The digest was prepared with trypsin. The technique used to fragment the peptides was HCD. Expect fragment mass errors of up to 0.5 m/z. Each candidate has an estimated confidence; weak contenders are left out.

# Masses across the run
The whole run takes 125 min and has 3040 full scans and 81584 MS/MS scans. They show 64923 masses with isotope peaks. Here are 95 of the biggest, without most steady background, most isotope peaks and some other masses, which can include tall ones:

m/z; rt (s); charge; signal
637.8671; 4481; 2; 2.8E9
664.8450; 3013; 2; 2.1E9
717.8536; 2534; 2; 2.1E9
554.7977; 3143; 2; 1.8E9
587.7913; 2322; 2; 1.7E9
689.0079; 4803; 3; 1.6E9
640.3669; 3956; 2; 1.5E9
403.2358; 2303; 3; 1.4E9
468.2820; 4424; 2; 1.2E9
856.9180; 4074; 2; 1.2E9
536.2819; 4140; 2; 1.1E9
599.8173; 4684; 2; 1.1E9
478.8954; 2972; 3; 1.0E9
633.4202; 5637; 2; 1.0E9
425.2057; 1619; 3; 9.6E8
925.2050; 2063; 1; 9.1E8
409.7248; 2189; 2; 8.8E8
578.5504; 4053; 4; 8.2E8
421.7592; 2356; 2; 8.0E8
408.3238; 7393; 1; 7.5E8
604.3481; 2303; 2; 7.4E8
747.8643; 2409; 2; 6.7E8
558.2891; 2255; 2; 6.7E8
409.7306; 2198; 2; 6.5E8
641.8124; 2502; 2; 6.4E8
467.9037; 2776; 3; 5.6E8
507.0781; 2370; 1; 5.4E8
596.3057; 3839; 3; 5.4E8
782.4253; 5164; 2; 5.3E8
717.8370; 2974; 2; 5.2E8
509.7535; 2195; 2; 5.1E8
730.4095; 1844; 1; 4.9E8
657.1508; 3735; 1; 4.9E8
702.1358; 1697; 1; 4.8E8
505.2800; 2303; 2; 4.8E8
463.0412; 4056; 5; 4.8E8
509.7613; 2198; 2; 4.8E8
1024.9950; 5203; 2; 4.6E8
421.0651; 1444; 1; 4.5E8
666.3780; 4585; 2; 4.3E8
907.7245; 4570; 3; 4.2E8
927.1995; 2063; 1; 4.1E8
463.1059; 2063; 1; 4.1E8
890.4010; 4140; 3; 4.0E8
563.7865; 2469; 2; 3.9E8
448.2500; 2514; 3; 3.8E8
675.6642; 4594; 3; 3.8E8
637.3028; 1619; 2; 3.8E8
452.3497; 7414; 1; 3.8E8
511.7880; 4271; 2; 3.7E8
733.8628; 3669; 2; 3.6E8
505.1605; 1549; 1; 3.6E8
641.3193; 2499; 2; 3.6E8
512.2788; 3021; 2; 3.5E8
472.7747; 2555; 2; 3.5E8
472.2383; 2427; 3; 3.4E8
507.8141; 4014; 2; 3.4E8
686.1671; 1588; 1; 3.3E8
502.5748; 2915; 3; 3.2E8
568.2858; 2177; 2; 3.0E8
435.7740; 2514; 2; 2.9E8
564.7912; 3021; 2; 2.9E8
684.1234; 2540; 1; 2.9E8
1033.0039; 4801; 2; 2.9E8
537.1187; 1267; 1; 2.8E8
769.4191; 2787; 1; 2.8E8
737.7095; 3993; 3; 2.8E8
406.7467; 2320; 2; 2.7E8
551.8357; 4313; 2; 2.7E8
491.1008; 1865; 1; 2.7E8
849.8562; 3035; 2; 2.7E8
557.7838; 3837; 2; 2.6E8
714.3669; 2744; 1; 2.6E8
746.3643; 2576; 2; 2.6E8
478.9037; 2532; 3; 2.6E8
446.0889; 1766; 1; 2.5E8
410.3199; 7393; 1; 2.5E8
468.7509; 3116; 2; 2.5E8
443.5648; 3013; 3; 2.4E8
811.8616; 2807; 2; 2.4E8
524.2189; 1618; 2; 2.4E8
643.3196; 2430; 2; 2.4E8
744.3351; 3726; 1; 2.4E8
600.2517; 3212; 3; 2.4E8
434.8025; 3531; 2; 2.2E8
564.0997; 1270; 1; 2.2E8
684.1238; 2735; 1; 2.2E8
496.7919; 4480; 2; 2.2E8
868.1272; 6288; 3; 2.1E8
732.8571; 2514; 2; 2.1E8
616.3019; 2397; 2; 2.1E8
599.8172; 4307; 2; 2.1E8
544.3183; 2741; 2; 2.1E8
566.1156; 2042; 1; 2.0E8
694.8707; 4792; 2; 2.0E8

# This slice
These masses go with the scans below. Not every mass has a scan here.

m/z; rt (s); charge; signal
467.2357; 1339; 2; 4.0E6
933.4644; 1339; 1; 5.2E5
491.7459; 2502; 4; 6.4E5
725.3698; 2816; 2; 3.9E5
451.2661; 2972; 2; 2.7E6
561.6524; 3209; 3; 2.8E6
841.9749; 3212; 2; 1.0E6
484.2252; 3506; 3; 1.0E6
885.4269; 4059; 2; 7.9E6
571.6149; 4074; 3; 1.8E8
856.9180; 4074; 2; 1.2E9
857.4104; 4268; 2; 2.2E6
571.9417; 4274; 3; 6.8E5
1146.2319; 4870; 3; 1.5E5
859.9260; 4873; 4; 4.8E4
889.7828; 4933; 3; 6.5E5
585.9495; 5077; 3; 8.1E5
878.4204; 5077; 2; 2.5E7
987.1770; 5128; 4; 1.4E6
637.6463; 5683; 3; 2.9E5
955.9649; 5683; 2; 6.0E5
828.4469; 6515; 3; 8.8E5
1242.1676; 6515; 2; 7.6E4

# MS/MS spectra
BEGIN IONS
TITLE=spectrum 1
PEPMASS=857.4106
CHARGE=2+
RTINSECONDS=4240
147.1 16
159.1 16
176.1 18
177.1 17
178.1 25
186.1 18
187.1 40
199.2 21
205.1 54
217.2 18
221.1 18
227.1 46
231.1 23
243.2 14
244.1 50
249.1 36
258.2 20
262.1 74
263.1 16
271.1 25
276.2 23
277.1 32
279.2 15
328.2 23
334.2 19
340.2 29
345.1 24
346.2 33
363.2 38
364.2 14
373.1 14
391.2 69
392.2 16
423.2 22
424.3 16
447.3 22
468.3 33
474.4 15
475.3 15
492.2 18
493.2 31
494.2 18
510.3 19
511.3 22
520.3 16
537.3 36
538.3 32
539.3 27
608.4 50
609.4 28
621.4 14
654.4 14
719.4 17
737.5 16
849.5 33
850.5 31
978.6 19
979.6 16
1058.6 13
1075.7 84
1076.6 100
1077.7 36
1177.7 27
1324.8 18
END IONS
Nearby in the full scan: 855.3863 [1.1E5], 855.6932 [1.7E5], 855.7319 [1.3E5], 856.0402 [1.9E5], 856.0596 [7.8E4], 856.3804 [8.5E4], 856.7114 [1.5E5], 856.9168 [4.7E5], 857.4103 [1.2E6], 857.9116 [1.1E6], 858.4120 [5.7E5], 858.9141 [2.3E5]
Best match: FGGEFTPELQANFQ[Deamidated]K [98%]
Fragment matches: 147.1 (y1+ +K), 276.2 (y2+ +Q[Deamidated]), 423.2 (y3+ +F), 537.3 (y4+ +N), 608.4 (y5+ +A), 849.5 (y7+ +LQ), 978.6 (y8+ +E), 1075.7 (y9+ +P), 205.1 (b2+ +FG), 262.1 (b3+ +G), 391.2 (b4+ +E), 1177.7 (b11+), 258.2 (y2-H2O+), 719.4 (y6-NH3+), 187.1 (b2-H2O+), 244.1 (b3-H2O+), 373.1 (b4-H2O+), 621.4 (b6-H2O+), 363.2 (a4+), 510.3 (a5+), 520.3 (b5-H2O+ or y4-NH3+), 392.2 (b4+ isotope)

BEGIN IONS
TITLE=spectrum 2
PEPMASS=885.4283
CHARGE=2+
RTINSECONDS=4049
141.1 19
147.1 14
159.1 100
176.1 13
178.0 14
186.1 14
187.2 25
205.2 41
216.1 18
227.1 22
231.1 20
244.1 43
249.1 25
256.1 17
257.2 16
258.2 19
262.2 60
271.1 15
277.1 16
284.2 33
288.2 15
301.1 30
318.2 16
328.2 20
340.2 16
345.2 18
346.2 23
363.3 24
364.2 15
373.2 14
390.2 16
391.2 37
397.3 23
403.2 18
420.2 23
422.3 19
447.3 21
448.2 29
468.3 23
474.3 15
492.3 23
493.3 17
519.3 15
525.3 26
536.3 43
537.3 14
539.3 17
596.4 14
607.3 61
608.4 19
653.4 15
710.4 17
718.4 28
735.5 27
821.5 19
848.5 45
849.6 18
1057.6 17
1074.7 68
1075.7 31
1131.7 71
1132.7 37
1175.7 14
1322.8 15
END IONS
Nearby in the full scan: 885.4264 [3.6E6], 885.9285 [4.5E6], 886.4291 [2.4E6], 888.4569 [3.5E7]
Best match: none found

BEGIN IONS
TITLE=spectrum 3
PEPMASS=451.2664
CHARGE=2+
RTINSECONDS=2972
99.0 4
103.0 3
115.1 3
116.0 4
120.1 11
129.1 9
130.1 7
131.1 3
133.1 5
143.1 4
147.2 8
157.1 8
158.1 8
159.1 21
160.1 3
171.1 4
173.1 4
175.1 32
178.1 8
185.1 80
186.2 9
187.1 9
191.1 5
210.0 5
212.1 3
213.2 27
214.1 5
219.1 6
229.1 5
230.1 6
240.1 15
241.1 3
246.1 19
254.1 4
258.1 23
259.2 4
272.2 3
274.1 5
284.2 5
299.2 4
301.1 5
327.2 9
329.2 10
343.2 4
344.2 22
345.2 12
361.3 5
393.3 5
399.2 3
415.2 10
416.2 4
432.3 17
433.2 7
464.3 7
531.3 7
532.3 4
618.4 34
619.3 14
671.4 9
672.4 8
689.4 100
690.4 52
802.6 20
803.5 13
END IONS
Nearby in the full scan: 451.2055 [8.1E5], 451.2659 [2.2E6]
Best match: VLASVAWR [99%]
Fragment matches: 175.1 (y1+ +R), 361.3 (y2+ +W), 432.3 (y3+ +A), 531.3 (y4+ +V), 618.4 (y5+ +S), 689.4 (y6+ +A), 802.6 (y7+ +L), 213.2 (b2+ +VL), 284.2 (b3+ +A), 157.1 (y1-H2O+), 344.2 (y2-NH3+), 415.2 (y3-NH3+), 671.4 (y6-H2O+), 185.1 (a2+), 159.1 (immonium W), 416.2 (y3-NH3+ isotope), 433.2 (y3+ isotope), 619.3 (y5+ isotope), 690.4 (y6+ isotope), 803.5 (y7+ isotope)

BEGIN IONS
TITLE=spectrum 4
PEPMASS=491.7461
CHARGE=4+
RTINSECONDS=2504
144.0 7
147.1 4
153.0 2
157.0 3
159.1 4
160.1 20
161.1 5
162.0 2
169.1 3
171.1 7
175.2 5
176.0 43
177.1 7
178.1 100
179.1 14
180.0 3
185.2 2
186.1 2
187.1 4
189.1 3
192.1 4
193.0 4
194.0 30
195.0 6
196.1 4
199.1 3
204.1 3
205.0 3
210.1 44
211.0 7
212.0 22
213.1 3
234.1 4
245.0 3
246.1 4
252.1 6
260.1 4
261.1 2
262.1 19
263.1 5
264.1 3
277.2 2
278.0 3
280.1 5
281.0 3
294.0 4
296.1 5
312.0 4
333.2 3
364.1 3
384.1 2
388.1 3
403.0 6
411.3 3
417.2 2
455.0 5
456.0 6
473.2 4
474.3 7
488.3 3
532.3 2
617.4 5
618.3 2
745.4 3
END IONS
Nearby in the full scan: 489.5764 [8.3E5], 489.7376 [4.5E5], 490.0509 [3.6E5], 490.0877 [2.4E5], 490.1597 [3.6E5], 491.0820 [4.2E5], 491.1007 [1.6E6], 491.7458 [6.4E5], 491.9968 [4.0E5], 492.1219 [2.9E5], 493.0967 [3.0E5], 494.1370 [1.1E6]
Best match: no reliable match

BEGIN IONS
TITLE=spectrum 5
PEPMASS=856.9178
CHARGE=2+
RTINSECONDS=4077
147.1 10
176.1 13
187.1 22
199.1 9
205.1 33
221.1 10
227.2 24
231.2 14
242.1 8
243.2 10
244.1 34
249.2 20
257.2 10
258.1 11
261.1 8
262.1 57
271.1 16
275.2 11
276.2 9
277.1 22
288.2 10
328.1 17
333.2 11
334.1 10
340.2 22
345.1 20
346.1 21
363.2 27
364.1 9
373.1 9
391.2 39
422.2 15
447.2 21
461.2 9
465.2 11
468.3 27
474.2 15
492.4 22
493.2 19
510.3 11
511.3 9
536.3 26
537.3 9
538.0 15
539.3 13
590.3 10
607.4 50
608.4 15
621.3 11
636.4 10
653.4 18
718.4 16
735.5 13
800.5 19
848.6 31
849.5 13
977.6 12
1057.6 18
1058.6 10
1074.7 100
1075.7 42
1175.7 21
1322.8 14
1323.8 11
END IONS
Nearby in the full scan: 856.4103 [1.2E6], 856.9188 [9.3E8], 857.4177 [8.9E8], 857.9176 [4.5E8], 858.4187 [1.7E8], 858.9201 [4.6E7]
Against scan 1, the neutral mass is about 0.99 Da lighter. Shared peaks include that scan's b2+, b3+, b4+ and y1+.
Best match: FGGEFTPELQANFQK [99%]
Fragment matches: 147.1 (y1+ +K), 275.2 (y2+ +Q), 422.2 (y3+ +F), 536.3 (y4+ +N), 607.4 (y5+ +A), 735.5 (y6+ +Q), 977.6 (y8+ +EL), 1074.7 (y9+ +P), 538.0 (y9++), 1175.7 (y10+ +T), 1322.8 (y11+ +F), 205.1 (b2+ +FG), 262.1 (b3+ +G), 391.2 (b4+ +E), 257.2 (y2-H2O+), 258.1 (y2-NH3+), 590.3 (y5-NH3+), 1057.6 (y9-NH3+), 187.1 (b2-H2O+), 244.1 (b3-H2O+), 373.1 (b4-H2O+), 621.3 (b6-H2O+), 363.2 (a4+), 510.3 (a5+), 718.4 (y6-NH3+ or b7-H2O+), 537.3 (y4+ isotope), 608.4 (y5+ isotope), 1058.6 (y9-NH3+ isotope), 1075.7 (y9+ isotope), 1323.8 (y11+ isotope)

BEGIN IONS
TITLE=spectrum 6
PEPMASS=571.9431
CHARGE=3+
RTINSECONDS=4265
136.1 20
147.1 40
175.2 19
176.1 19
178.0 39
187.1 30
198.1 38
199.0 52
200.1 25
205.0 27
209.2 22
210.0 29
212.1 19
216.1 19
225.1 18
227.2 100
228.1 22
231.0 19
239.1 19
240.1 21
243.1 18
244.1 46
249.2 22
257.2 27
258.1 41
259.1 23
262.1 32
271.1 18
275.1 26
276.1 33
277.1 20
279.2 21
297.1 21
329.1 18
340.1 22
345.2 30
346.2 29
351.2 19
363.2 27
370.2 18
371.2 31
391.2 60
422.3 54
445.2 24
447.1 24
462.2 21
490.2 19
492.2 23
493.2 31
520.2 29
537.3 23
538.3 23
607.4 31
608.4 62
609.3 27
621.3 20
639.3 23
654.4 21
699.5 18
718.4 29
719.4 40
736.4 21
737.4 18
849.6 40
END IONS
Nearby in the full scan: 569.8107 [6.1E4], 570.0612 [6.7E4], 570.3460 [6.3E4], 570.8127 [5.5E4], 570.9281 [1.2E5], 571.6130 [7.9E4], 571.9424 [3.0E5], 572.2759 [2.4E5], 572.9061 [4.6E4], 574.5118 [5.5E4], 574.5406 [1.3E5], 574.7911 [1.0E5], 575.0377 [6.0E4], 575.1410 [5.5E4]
The same neutral mass as scan 1, in a different charge state and at about the same time. A modification may sit on another residue here, which would move the fragments between the two sites. Recurring here: that scan's b2+, b3+, b4+, y1+, y4+, y5+ and y7+.
Best match: FGGEFTPELQAN[Deamidated]FQK [98%]
Fragment matches: 147.1 (y1+ +K), 275.1 (y2+ +Q), 422.3 (y3+ +F), 537.3 (y4+ +N[Deamidated]), 608.4 (y5+ +A), 849.6 (y7+ +LQ), 205.0 (b2+ +FG), 262.1 (b3+ +G), 391.2 (b4+ +E), 639.3 (b6+ +FT), 257.2 (y2-H2O+), 244.1 (b3-H2O+), 621.3 (b6-H2O+), 363.2 (a4+), 520.2 (b5-H2O+ or y4-NH3+), 538.3 (b5+ or y9++), 736.4 (y6+ or b7+), 609.3 (y5+ isotope)

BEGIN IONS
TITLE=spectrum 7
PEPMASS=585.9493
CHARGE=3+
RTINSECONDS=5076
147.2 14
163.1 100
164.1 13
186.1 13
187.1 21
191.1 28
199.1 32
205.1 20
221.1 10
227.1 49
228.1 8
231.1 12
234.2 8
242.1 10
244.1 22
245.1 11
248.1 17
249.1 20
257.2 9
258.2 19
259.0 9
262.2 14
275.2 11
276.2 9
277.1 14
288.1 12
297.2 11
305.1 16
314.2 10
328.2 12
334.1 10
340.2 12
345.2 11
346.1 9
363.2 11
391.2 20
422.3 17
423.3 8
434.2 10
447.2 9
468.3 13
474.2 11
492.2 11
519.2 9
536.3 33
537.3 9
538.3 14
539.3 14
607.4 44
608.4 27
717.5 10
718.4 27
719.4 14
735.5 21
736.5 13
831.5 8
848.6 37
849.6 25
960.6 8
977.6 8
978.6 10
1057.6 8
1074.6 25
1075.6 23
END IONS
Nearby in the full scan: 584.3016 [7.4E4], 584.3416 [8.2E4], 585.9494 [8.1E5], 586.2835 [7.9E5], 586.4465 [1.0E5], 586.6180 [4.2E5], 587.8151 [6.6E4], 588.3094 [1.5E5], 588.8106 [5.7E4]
Compared with scan 5, the neutral mass is about 43.01 Da heavier. The peaks in common include that scan's y2+, y3+, y4+, y5+, y6+, y8+, y9+ and y9++. Shifted by that mass: that scan's b2+ to 248.1, b3+ to 305.1, b4+ to 434.2.
Best match: [Carbamyl]-FGGEFTPELQANFQK [85%]
Fragment matches: 147.2 (y1+ +K), 275.2 (y2+ +Q), 422.3 (y3+ +F), 536.3 (y4+ +N), 607.4 (y5+ +A), 735.5 (y6+ +Q), 848.6 (y7+ +L), 977.6 (y8+ +E), 1074.6 (y9+ +P), 538.3 (y9++), 191.1 (b1+ +[Carbamyl]-F), 248.1 (b2+ +G), 305.1 (b3+ +G), 434.2 (b4+ +E), 257.2 (y2-H2O+), 258.2 (y2-NH3+), 831.5 (y7-NH3+), 960.6 (y8-NH3+), 163.1 (a1+), 277.1 (a3+), 717.5 (y6-H2O+ or y12-H2O++), 537.3 (y4+ isotope), 736.5 (y6+ isotope), 849.6 (y7+ isotope)

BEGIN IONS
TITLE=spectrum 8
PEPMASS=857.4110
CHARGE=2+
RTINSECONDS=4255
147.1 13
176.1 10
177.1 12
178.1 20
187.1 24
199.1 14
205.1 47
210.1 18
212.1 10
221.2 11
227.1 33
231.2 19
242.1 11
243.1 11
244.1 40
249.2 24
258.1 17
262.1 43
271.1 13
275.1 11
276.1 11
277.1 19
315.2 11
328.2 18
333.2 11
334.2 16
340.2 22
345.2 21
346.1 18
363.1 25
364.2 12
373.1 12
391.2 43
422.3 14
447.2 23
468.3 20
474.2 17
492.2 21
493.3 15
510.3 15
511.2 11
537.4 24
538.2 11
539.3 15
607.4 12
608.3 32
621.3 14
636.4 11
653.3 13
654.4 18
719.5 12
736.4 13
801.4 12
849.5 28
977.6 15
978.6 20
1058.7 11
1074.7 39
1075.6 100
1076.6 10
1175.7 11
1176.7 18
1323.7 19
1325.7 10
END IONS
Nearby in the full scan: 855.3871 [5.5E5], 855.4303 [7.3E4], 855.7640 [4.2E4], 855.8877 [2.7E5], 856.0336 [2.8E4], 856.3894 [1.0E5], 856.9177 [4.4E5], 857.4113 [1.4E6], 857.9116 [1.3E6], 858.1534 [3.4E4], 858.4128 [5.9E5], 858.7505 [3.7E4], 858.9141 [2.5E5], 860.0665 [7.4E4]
The same neutral mass as scan 6, at another charge and at about the same time. Recurring here: scan 6's b3+, b4+, y1+, y2+, y3+, y4+, y5+ and y7+.
Best match: FGGEFTPELQAN[Deamidated]FQK [95%]
Fragment matches: 147.1 (y1+ +K), 275.1 (y2+ +Q), 422.3 (y3+ +F), 537.4 (y4+ +N[Deamidated]), 608.3 (y5+ +A), 849.5 (y7+ +LQ), 978.6 (y8+ +E), 1075.6 (y9+ +P), 1176.7 (y10+ +T), 1323.7 (y11+ +F), 205.1 (b2+ +FG), 262.1 (b3+ +G), 391.2 (b4+ +E), 187.1 (b2-H2O+), 244.1 (b3-H2O+), 373.1 (b4-H2O+), 621.3 (b6-H2O+), 177.1 (a2+), 363.1 (a4+), 510.3 (a5+), 736.4 (y6+ or b7+), 1076.6 (y9+ isotope)

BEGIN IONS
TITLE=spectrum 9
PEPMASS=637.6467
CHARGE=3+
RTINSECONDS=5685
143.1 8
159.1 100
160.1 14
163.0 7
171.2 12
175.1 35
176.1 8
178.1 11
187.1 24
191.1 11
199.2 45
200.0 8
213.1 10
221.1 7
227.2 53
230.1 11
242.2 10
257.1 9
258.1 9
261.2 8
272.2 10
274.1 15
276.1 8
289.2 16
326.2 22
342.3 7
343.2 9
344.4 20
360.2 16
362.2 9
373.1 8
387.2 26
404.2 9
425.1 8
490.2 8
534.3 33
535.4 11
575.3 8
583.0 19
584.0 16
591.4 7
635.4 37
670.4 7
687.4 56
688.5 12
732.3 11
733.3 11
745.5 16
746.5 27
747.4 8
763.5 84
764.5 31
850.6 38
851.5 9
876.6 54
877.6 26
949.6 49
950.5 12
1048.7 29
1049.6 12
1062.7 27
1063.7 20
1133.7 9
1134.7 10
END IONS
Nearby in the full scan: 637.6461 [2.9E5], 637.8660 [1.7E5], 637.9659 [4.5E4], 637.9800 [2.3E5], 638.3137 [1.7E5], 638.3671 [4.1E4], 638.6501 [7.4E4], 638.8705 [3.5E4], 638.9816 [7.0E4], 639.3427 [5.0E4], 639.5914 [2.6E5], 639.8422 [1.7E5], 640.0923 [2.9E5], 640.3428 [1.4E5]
Best match: VSMGDC[Carbamidomethyl]QAWLQTFLVR [99%]
Fragment matches: 175.1 (y1+ +R), 274.1 (y2+ +V), 387.2 (y3+ +L), 534.3 (y4+ +F), 635.4 (y5+ +T), 763.5 (y6+ +Q), 876.6 (y7+ +L), 1062.7 (y8+ +W), 1133.7 (y9+ +A), 187.1 (b2+ +VS), 490.2 (b5+ +MGD), 425.1 (b8++ +C[Carbamidomethyl]QA), 745.5 (y6-H2O+), 746.5 (y6-NH3+), 159.1 (immonium W), 535.4 (y4+ isotope), 747.4 (y6-NH3+ isotope), 764.5 (y6+ isotope), 877.6 (y7+ isotope), 1063.7 (y8+ isotope)

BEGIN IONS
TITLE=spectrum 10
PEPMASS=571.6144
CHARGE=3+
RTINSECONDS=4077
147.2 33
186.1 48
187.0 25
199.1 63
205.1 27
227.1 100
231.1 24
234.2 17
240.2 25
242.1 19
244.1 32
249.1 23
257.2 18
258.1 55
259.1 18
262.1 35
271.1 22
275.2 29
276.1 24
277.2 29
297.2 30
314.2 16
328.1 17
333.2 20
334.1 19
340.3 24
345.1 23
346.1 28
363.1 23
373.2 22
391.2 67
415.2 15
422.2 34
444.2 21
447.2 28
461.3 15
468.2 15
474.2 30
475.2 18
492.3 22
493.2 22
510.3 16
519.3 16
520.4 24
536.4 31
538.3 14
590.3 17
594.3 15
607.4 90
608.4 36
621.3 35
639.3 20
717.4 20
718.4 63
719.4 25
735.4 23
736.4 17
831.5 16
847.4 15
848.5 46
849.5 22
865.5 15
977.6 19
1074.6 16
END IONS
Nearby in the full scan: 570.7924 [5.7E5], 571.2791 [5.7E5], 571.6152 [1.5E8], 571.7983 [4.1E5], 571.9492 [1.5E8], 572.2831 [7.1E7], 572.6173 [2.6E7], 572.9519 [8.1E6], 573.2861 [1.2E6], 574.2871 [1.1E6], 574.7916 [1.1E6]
The same neutral mass as scan 5, in a different charge state and at about the same time. The peaks in common include that scan's y1+, y2+, y3+, y4+, y5+, y6+, y8+ and y9+.
Best match: FGGEFTPELQANFQK [99%]
Fragment matches: 147.2 (y1+ +K), 275.2 (y2+ +Q), 422.2 (y3+ +F), 536.4 (y4+ +N), 607.4 (y5+ +A), 735.4 (y6+ +Q), 848.5 (y7+ +L), 977.6 (y8+ +E), 1074.6 (y9+ +P), 205.1 (b2+ +FG), 262.1 (b3+ +G), 391.2 (b4+ +E), 538.3 (b5+ +F), 639.3 (b6+ +T), 865.5 (b8+ +PE), 257.2 (y2-H2O+), 258.1 (y2-NH3+), 519.3 (y4-NH3+), 590.3 (y5-NH3+), 831.5 (y7-NH3+), 373.2 (b4-H2O+), 621.3 (b6-H2O+), 847.4 (b8-H2O+), 234.2 (a3+), 510.3 (a5+), 717.4 (y6-H2O+ or y12-H2O++), 608.4 (y5+ isotope), 849.5 (y7+ isotope)

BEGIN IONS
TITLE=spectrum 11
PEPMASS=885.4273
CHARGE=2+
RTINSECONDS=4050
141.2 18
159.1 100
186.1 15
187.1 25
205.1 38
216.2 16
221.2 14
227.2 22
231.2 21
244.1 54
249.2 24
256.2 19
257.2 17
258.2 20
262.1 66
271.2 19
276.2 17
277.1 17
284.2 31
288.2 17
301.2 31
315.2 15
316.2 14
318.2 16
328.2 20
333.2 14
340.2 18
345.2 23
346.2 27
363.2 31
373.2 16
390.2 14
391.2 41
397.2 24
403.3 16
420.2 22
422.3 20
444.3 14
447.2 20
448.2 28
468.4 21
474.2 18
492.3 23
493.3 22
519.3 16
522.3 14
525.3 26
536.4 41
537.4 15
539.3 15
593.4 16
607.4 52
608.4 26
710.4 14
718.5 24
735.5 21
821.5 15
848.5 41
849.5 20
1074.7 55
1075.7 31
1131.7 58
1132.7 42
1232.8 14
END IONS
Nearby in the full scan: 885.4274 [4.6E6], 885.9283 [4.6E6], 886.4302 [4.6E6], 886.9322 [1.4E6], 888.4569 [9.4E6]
Best match: FGGEFTPE[Carbamidomethyl]LQANFQK [50%]; alternatively FGGE[Carbamidomethyl]FTPELQANFQK [5%]; alternatively [Carbamidomethyl]-FGGEFTPELQANFQK [5%]
Localization is not certain.
Fragment matches (first sequence): 422.3 (y3+ +FQK), 536.4 (y4+ +N), 607.4 (y5+ +A), 735.5 (y6+ +Q), 848.5 (y7+ +L), 1131.7 (y9+ +PE[Carbamidomethyl]), 1232.8 (y10+ +T), 205.1 (b2+ +FG), 262.1 (b3+ +G), 391.2 (b4+ +E), 258.2 (y2-NH3+), 519.3 (y4-NH3+), 187.1 (b2-H2O+), 244.1 (b3-H2O+), 373.2 (b4-H2O+), 363.2 (a4+), 718.5 (y6-NH3+ or b7-H2O+), 537.4 (y4+ isotope), 608.4 (y5+ isotope), 849.5 (y7+ isotope), 1132.7 (y9+ isotope)

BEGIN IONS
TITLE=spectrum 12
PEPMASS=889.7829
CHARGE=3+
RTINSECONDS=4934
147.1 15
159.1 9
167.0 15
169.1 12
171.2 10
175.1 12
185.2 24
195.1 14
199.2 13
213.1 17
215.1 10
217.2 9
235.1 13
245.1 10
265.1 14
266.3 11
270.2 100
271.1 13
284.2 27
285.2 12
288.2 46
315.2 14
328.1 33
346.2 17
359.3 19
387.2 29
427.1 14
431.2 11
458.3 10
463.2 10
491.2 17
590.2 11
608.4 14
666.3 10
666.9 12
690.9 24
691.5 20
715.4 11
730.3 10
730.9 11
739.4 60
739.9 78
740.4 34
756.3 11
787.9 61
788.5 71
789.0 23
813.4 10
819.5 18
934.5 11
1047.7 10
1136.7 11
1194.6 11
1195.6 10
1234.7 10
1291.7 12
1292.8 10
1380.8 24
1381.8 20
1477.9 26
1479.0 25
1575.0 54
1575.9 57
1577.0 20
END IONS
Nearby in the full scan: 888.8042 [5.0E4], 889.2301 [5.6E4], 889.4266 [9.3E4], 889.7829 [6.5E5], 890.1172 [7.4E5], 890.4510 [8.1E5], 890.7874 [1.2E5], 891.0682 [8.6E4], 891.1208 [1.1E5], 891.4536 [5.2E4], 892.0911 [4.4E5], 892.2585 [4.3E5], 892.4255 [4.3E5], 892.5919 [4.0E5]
Best match: SSLVVDETYVPPPFSDDKFIFHK [99%]
Fragment matches: 284.2 (y2+ +HK), 431.2 (y3+ +F), 691.5 (y5+ +FI), 819.5 (y6+ +K), 934.5 (y7+ +D), 1136.7 (y9+ +SD), 1380.8 (y11+ +PF), 690.9 (y11++), 1477.9 (y12+ +P), 739.4 (y12++), 1575.0 (y13+ +P), 787.9 (y13++), 175.1 (b2+ +SS), 288.2 (b3+ +L), 387.2 (b4+ +V), 730.3 (b7+ +VDE), 270.2 (b3-H2O+), 813.4 (b8-H2O+), 359.3 (a4+), 147.1 (y1+ or a2+), 1381.8 (y11+ isotope), 1479.0 (y12+ isotope), 1575.9 (y13+ isotope)

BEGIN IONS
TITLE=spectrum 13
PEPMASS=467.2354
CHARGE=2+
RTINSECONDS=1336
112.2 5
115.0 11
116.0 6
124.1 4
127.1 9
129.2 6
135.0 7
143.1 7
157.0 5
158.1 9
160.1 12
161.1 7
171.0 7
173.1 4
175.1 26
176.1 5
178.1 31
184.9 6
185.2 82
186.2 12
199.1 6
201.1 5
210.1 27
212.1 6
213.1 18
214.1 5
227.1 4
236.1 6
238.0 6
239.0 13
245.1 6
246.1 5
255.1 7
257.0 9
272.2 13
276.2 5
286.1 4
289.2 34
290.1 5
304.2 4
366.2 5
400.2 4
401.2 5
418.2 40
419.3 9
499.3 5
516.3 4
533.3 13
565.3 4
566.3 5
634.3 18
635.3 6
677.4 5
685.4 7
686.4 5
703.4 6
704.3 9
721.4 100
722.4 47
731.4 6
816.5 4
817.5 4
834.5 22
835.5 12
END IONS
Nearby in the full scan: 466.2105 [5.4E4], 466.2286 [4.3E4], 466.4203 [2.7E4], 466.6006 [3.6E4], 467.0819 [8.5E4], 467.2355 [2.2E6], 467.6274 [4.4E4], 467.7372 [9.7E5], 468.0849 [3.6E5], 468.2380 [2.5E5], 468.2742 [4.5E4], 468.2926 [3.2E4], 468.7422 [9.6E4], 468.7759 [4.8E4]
Best match: VLSTDENR [99%]
Fragment matches: 175.1 (y1+ +R), 289.2 (y2+ +N), 418.2 (y3+ +E), 533.3 (y4+ +D), 634.3 (y5+ +T), 721.4 (y6+ +S), 834.5 (y7+ +L), 213.1 (b2+ +VL), 516.3 (b5+ +STD), 158.1 (y1-NH3+), 400.2 (y3-H2O+), 703.4 (y6-H2O+), 704.3 (y6-NH3+), 816.5 (y7-H2O+), 185.2 (a2+), 731.4 (a7+), 272.2 (a3+ or y2-NH3+), 419.3 (y3+ isotope), 635.3 (y5+ isotope), 722.4 (y6+ isotope), 835.5 (y7+ isotope)

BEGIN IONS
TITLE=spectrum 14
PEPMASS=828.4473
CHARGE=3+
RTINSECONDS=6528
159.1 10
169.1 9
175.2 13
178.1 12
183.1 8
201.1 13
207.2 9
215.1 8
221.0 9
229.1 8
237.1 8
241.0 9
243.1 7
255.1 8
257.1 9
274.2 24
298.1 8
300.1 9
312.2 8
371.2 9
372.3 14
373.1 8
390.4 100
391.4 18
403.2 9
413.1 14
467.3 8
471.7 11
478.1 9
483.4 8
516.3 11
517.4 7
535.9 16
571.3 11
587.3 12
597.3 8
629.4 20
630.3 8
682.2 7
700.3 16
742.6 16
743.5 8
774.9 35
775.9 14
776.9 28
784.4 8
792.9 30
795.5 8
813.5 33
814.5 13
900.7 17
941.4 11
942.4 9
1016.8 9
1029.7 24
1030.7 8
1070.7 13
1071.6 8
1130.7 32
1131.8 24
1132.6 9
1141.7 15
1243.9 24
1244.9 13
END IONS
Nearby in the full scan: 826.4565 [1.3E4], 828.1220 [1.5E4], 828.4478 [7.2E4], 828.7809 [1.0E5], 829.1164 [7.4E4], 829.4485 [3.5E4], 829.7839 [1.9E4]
Best match: PLADSSELQEAVLTESALLLEVR [99%]
Fragment matches: 175.2 (y1+ +R), 274.2 (y2+ +V), 403.2 (y3+ +E), 516.3 (y4+ +L), 629.4 (y5+ +L), 742.6 (y6+ +L), 900.7 (y8+ +SA), 1029.7 (y9+ +E), 1130.7 (y10+ +T), 1243.9 (y11+ +L), 700.3 (b7+), 813.5 (b8+ +L), 941.4 (b9+ +Q), 1070.7 (b10+ +E), 1141.7 (b11+ +A), 571.3 (b6+ or b11++), 630.3 (y5+ isotope), 743.5 (y6+ isotope), 814.5 (b8+ isotope), 1030.7 (y9+ isotope), 1071.6 (b10+ isotope), 1131.8 (y10+ isotope), 1244.9 (y11+ isotope)

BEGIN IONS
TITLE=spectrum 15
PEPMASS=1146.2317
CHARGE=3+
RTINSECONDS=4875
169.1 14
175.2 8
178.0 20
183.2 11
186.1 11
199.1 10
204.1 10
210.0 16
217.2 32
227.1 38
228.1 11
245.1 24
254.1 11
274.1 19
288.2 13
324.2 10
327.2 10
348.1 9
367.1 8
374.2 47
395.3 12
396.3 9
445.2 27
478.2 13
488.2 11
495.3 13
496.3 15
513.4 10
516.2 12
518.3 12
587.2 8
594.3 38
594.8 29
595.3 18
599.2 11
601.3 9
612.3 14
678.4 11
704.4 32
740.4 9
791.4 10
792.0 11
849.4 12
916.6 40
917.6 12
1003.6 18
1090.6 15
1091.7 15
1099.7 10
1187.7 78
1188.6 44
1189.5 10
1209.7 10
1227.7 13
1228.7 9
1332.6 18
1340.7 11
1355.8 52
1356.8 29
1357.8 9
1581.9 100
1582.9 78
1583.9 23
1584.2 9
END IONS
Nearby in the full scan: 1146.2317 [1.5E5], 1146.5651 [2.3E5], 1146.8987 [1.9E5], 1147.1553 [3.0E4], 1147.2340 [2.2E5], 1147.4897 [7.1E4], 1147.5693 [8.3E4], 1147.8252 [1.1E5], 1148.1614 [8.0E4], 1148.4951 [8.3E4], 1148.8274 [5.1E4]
Best match: QVVSVVQDEDAGLPFEAAPEPAPSSPDSVTELR [99%]
Fragment matches: 175.2 (y1+ +R), 288.2 (y2+ +L), 704.4 (y6+), 916.6 (y8+ +PD), 1003.6 (y9+ +S), 1090.6 (y10+ +S), 1187.7 (y11+ +P), 1355.8 (y13+ +PA), 678.4 (y13++), 1581.9 (y15+ +PE), 327.2 (b3+ +QVV), 513.4 (b5+ +SV), 740.4 (b7+ +VQ), 1099.7 (b10+ +DED), 1227.7 (b12+ +AG), 496.3 (b5-NH3+), 1209.7 (b12-H2O+), 917.6 (y8+ isotope), 1188.6 (y11+ isotope), 1228.7 (b12+ isotope), 1356.8 (y13+ isotope), 1582.9 (y15+ isotope)

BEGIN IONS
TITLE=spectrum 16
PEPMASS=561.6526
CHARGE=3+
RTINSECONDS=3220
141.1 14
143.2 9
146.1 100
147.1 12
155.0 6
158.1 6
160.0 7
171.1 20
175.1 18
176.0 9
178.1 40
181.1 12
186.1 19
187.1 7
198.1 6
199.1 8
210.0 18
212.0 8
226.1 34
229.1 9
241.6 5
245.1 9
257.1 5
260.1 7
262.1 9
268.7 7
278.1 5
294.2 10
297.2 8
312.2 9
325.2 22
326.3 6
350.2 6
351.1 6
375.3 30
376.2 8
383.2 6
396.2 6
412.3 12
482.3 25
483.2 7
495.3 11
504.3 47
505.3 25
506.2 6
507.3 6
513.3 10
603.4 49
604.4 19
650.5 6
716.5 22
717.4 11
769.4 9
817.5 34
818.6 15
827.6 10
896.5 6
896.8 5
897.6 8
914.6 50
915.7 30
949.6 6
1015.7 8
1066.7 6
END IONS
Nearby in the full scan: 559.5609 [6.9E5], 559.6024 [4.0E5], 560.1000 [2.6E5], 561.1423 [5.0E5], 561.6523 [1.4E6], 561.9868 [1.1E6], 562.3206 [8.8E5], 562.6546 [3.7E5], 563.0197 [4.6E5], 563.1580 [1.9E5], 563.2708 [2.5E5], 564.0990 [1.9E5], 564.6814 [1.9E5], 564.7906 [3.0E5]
Best match: [Carbamidomethyl]-KAPQVSTPTLVEISR [85%]
Fragment matches: 175.1 (y1+ +R), 262.1 (y2+ +S), 375.3 (y3+ +I), 504.3 (y4+ +E), 603.4 (y5+ +V), 716.5 (y6+ +L), 817.5 (y7+ +T), 914.6 (y8+ +P), 1015.7 (y9+ +T), 186.1 (b1+ +[Carbamidomethyl]-K), 257.1 (b2+ +A), 178.1 (b3++ +P), 482.3 (b4+ +Q), 241.6 (b4++), 769.4 (b7+ +VST), 245.1 (y2-NH3+), 897.6 (y8-NH3+), 650.5 (b6-H2O+), 949.6 (b9-H2O+), 229.1 (a2+), 483.2 (b4+ isotope), 604.4 (y5+ isotope), 717.4 (y6+ isotope), 818.6 (y7+ isotope), 915.7 (y8+ isotope)

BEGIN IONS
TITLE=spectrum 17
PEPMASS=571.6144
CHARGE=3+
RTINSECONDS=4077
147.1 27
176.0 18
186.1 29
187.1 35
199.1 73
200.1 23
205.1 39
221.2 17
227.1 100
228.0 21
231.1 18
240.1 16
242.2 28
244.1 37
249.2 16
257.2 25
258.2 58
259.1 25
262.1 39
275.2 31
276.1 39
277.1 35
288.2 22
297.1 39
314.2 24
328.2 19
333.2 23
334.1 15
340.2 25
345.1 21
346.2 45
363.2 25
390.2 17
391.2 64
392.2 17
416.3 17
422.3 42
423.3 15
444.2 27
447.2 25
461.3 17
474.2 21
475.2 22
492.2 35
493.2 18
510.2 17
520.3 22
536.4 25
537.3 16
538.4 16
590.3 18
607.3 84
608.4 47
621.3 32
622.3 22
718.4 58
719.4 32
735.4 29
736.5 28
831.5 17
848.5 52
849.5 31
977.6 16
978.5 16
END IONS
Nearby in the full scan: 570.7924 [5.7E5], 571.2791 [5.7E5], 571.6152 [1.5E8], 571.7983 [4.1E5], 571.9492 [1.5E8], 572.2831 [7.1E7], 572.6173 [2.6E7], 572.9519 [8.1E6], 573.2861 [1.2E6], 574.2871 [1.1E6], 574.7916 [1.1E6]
Same precursor as scan 10 and at about the same time. Shared peaks include that scan's y1+, y2+, y3+, y4+, y5+, y6+, y7+ and y8+.
Best match: FGGEFTPELQANFQK [99%]
Fragment matches: 147.1 (y1+ +K), 275.2 (y2+ +Q), 422.3 (y3+ +F), 536.4 (y4+ +N), 607.3 (y5+ +A), 735.4 (y6+ +Q), 848.5 (y7+ +L), 977.6 (y8+ +E), 205.1 (b2+ +FG), 262.1 (b3+ +G), 391.2 (b4+ +E), 978.5 (b9+), 257.2 (y2-H2O+), 831.5 (y7-NH3+), 520.3 (b5-H2O+), 621.3 (b6-H2O+), 363.2 (a4+), 510.2 (a5+), 392.2 (b4+ isotope), 423.3 (y3+ isotope), 849.5 (y7+ isotope)

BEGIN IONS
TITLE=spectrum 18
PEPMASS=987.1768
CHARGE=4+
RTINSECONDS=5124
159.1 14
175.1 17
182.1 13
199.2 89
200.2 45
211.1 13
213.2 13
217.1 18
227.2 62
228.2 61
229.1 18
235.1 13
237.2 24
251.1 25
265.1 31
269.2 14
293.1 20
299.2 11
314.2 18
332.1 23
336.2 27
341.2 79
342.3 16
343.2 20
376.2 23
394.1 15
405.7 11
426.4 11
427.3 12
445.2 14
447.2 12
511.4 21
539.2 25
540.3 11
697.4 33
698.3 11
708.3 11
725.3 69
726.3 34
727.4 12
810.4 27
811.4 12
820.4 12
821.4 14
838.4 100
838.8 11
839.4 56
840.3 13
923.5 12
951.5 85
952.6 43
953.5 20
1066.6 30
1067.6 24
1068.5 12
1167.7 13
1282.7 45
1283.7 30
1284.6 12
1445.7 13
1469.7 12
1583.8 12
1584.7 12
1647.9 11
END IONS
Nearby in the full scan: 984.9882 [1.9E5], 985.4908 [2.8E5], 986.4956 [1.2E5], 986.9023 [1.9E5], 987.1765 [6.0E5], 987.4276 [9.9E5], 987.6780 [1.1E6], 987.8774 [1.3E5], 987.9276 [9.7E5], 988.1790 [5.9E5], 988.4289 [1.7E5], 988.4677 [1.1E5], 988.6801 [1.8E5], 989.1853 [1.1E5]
Best match: HGSGSGQSSSYSPYGSGSGWSSSRGPYESGSSHSSGLGHR selected as M+1 [35%]
Fragment matches: 175.1 (y1+ +R), 539.2 (y5+), 1583.8 (b17+), 159.1 (immonium W), 540.3 (y5+ isotope), 1584.7 (b17+ isotope)

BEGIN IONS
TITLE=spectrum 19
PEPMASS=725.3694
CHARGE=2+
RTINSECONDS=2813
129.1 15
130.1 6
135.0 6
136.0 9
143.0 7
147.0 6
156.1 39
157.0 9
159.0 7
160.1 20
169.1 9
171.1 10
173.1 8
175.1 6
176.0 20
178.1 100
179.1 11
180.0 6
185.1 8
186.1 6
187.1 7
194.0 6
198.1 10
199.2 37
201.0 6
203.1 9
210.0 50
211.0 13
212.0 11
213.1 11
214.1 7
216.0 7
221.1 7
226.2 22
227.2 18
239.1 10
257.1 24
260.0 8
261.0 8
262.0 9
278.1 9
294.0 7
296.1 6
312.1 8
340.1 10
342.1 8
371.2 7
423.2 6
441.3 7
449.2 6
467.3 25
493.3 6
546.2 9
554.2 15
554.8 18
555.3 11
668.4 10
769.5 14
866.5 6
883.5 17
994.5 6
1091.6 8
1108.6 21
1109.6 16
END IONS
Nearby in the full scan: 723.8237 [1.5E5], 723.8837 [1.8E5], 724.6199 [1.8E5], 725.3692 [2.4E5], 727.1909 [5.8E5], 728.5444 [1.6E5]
Best match: LLDPQNTNSPLTH [99%]
Fragment matches: 156.1 (y1+ +H), 257.1 (y2+ +T), 467.3 (y4+ +PL), 554.2 (y5+ +S), 668.4 (y6+ +N), 769.5 (y7+ +T), 883.5 (y8+ +N), 1108.6 (y10+ +PQ), 554.8 (y10++), 227.2 (b2+ +LL), 342.1 (b3+ +D), 239.1 (y2-H2O+), 449.2 (y4-H2O+), 866.5 (y8-NH3+), 994.5 (y9-NH3+), 1091.6 (y10-NH3+), 199.2 (a2+), 1109.6 (y10+ isotope)

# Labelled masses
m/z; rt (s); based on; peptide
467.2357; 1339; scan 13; VLSTDENR
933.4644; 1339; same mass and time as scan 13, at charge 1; VLSTDENR
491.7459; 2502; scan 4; no label
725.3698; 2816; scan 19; LLDPQNTNSPLTH
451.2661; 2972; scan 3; VLASVAWR
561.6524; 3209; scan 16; [Carbamidomethyl]-KAPQVSTPTLVEISR
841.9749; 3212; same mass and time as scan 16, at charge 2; [Carbamidomethyl]-KAPQVSTPTLVEISR
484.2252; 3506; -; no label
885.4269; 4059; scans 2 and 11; FGGEFTPE[Carbamidomethyl]LQANFQK (only a guess)
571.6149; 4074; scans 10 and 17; FGGEFTPELQANFQK
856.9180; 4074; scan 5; FGGEFTPELQANFQK
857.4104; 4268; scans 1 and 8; FGGEFTPELQANFQ[Deamidated]K
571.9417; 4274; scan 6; FGGEFTPELQAN[Deamidated]FQK
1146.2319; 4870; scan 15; QVVSVVQDEDAGLPFEAAPEPAPSSPDSVTELR
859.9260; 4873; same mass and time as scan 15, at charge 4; QVVSVVQDEDAGLPFEAAPEPAPSSPDSVTELR
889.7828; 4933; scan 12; SSLVVDETYVPPPFSDDKFIFHK
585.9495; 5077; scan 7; [Carbamyl]-FGGEFTPELQANFQK
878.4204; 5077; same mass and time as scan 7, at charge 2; [Carbamyl]-FGGEFTPELQANFQK
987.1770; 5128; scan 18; HGSGSGQSSSYSPYGSGSGWSSSRGPYESGSSHSSGLGHR selected as M+1 (only a guess)
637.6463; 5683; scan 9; VSMGDC[Carbamidomethyl]QAWLQTFLVR
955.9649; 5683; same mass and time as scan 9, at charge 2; VSMGDC[Carbamidomethyl]QAWLQTFLVR
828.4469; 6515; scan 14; PLADSSELQEAVLTESALLLEVR
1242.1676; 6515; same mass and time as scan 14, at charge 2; PLADSSELQEAVLTESALLLEVR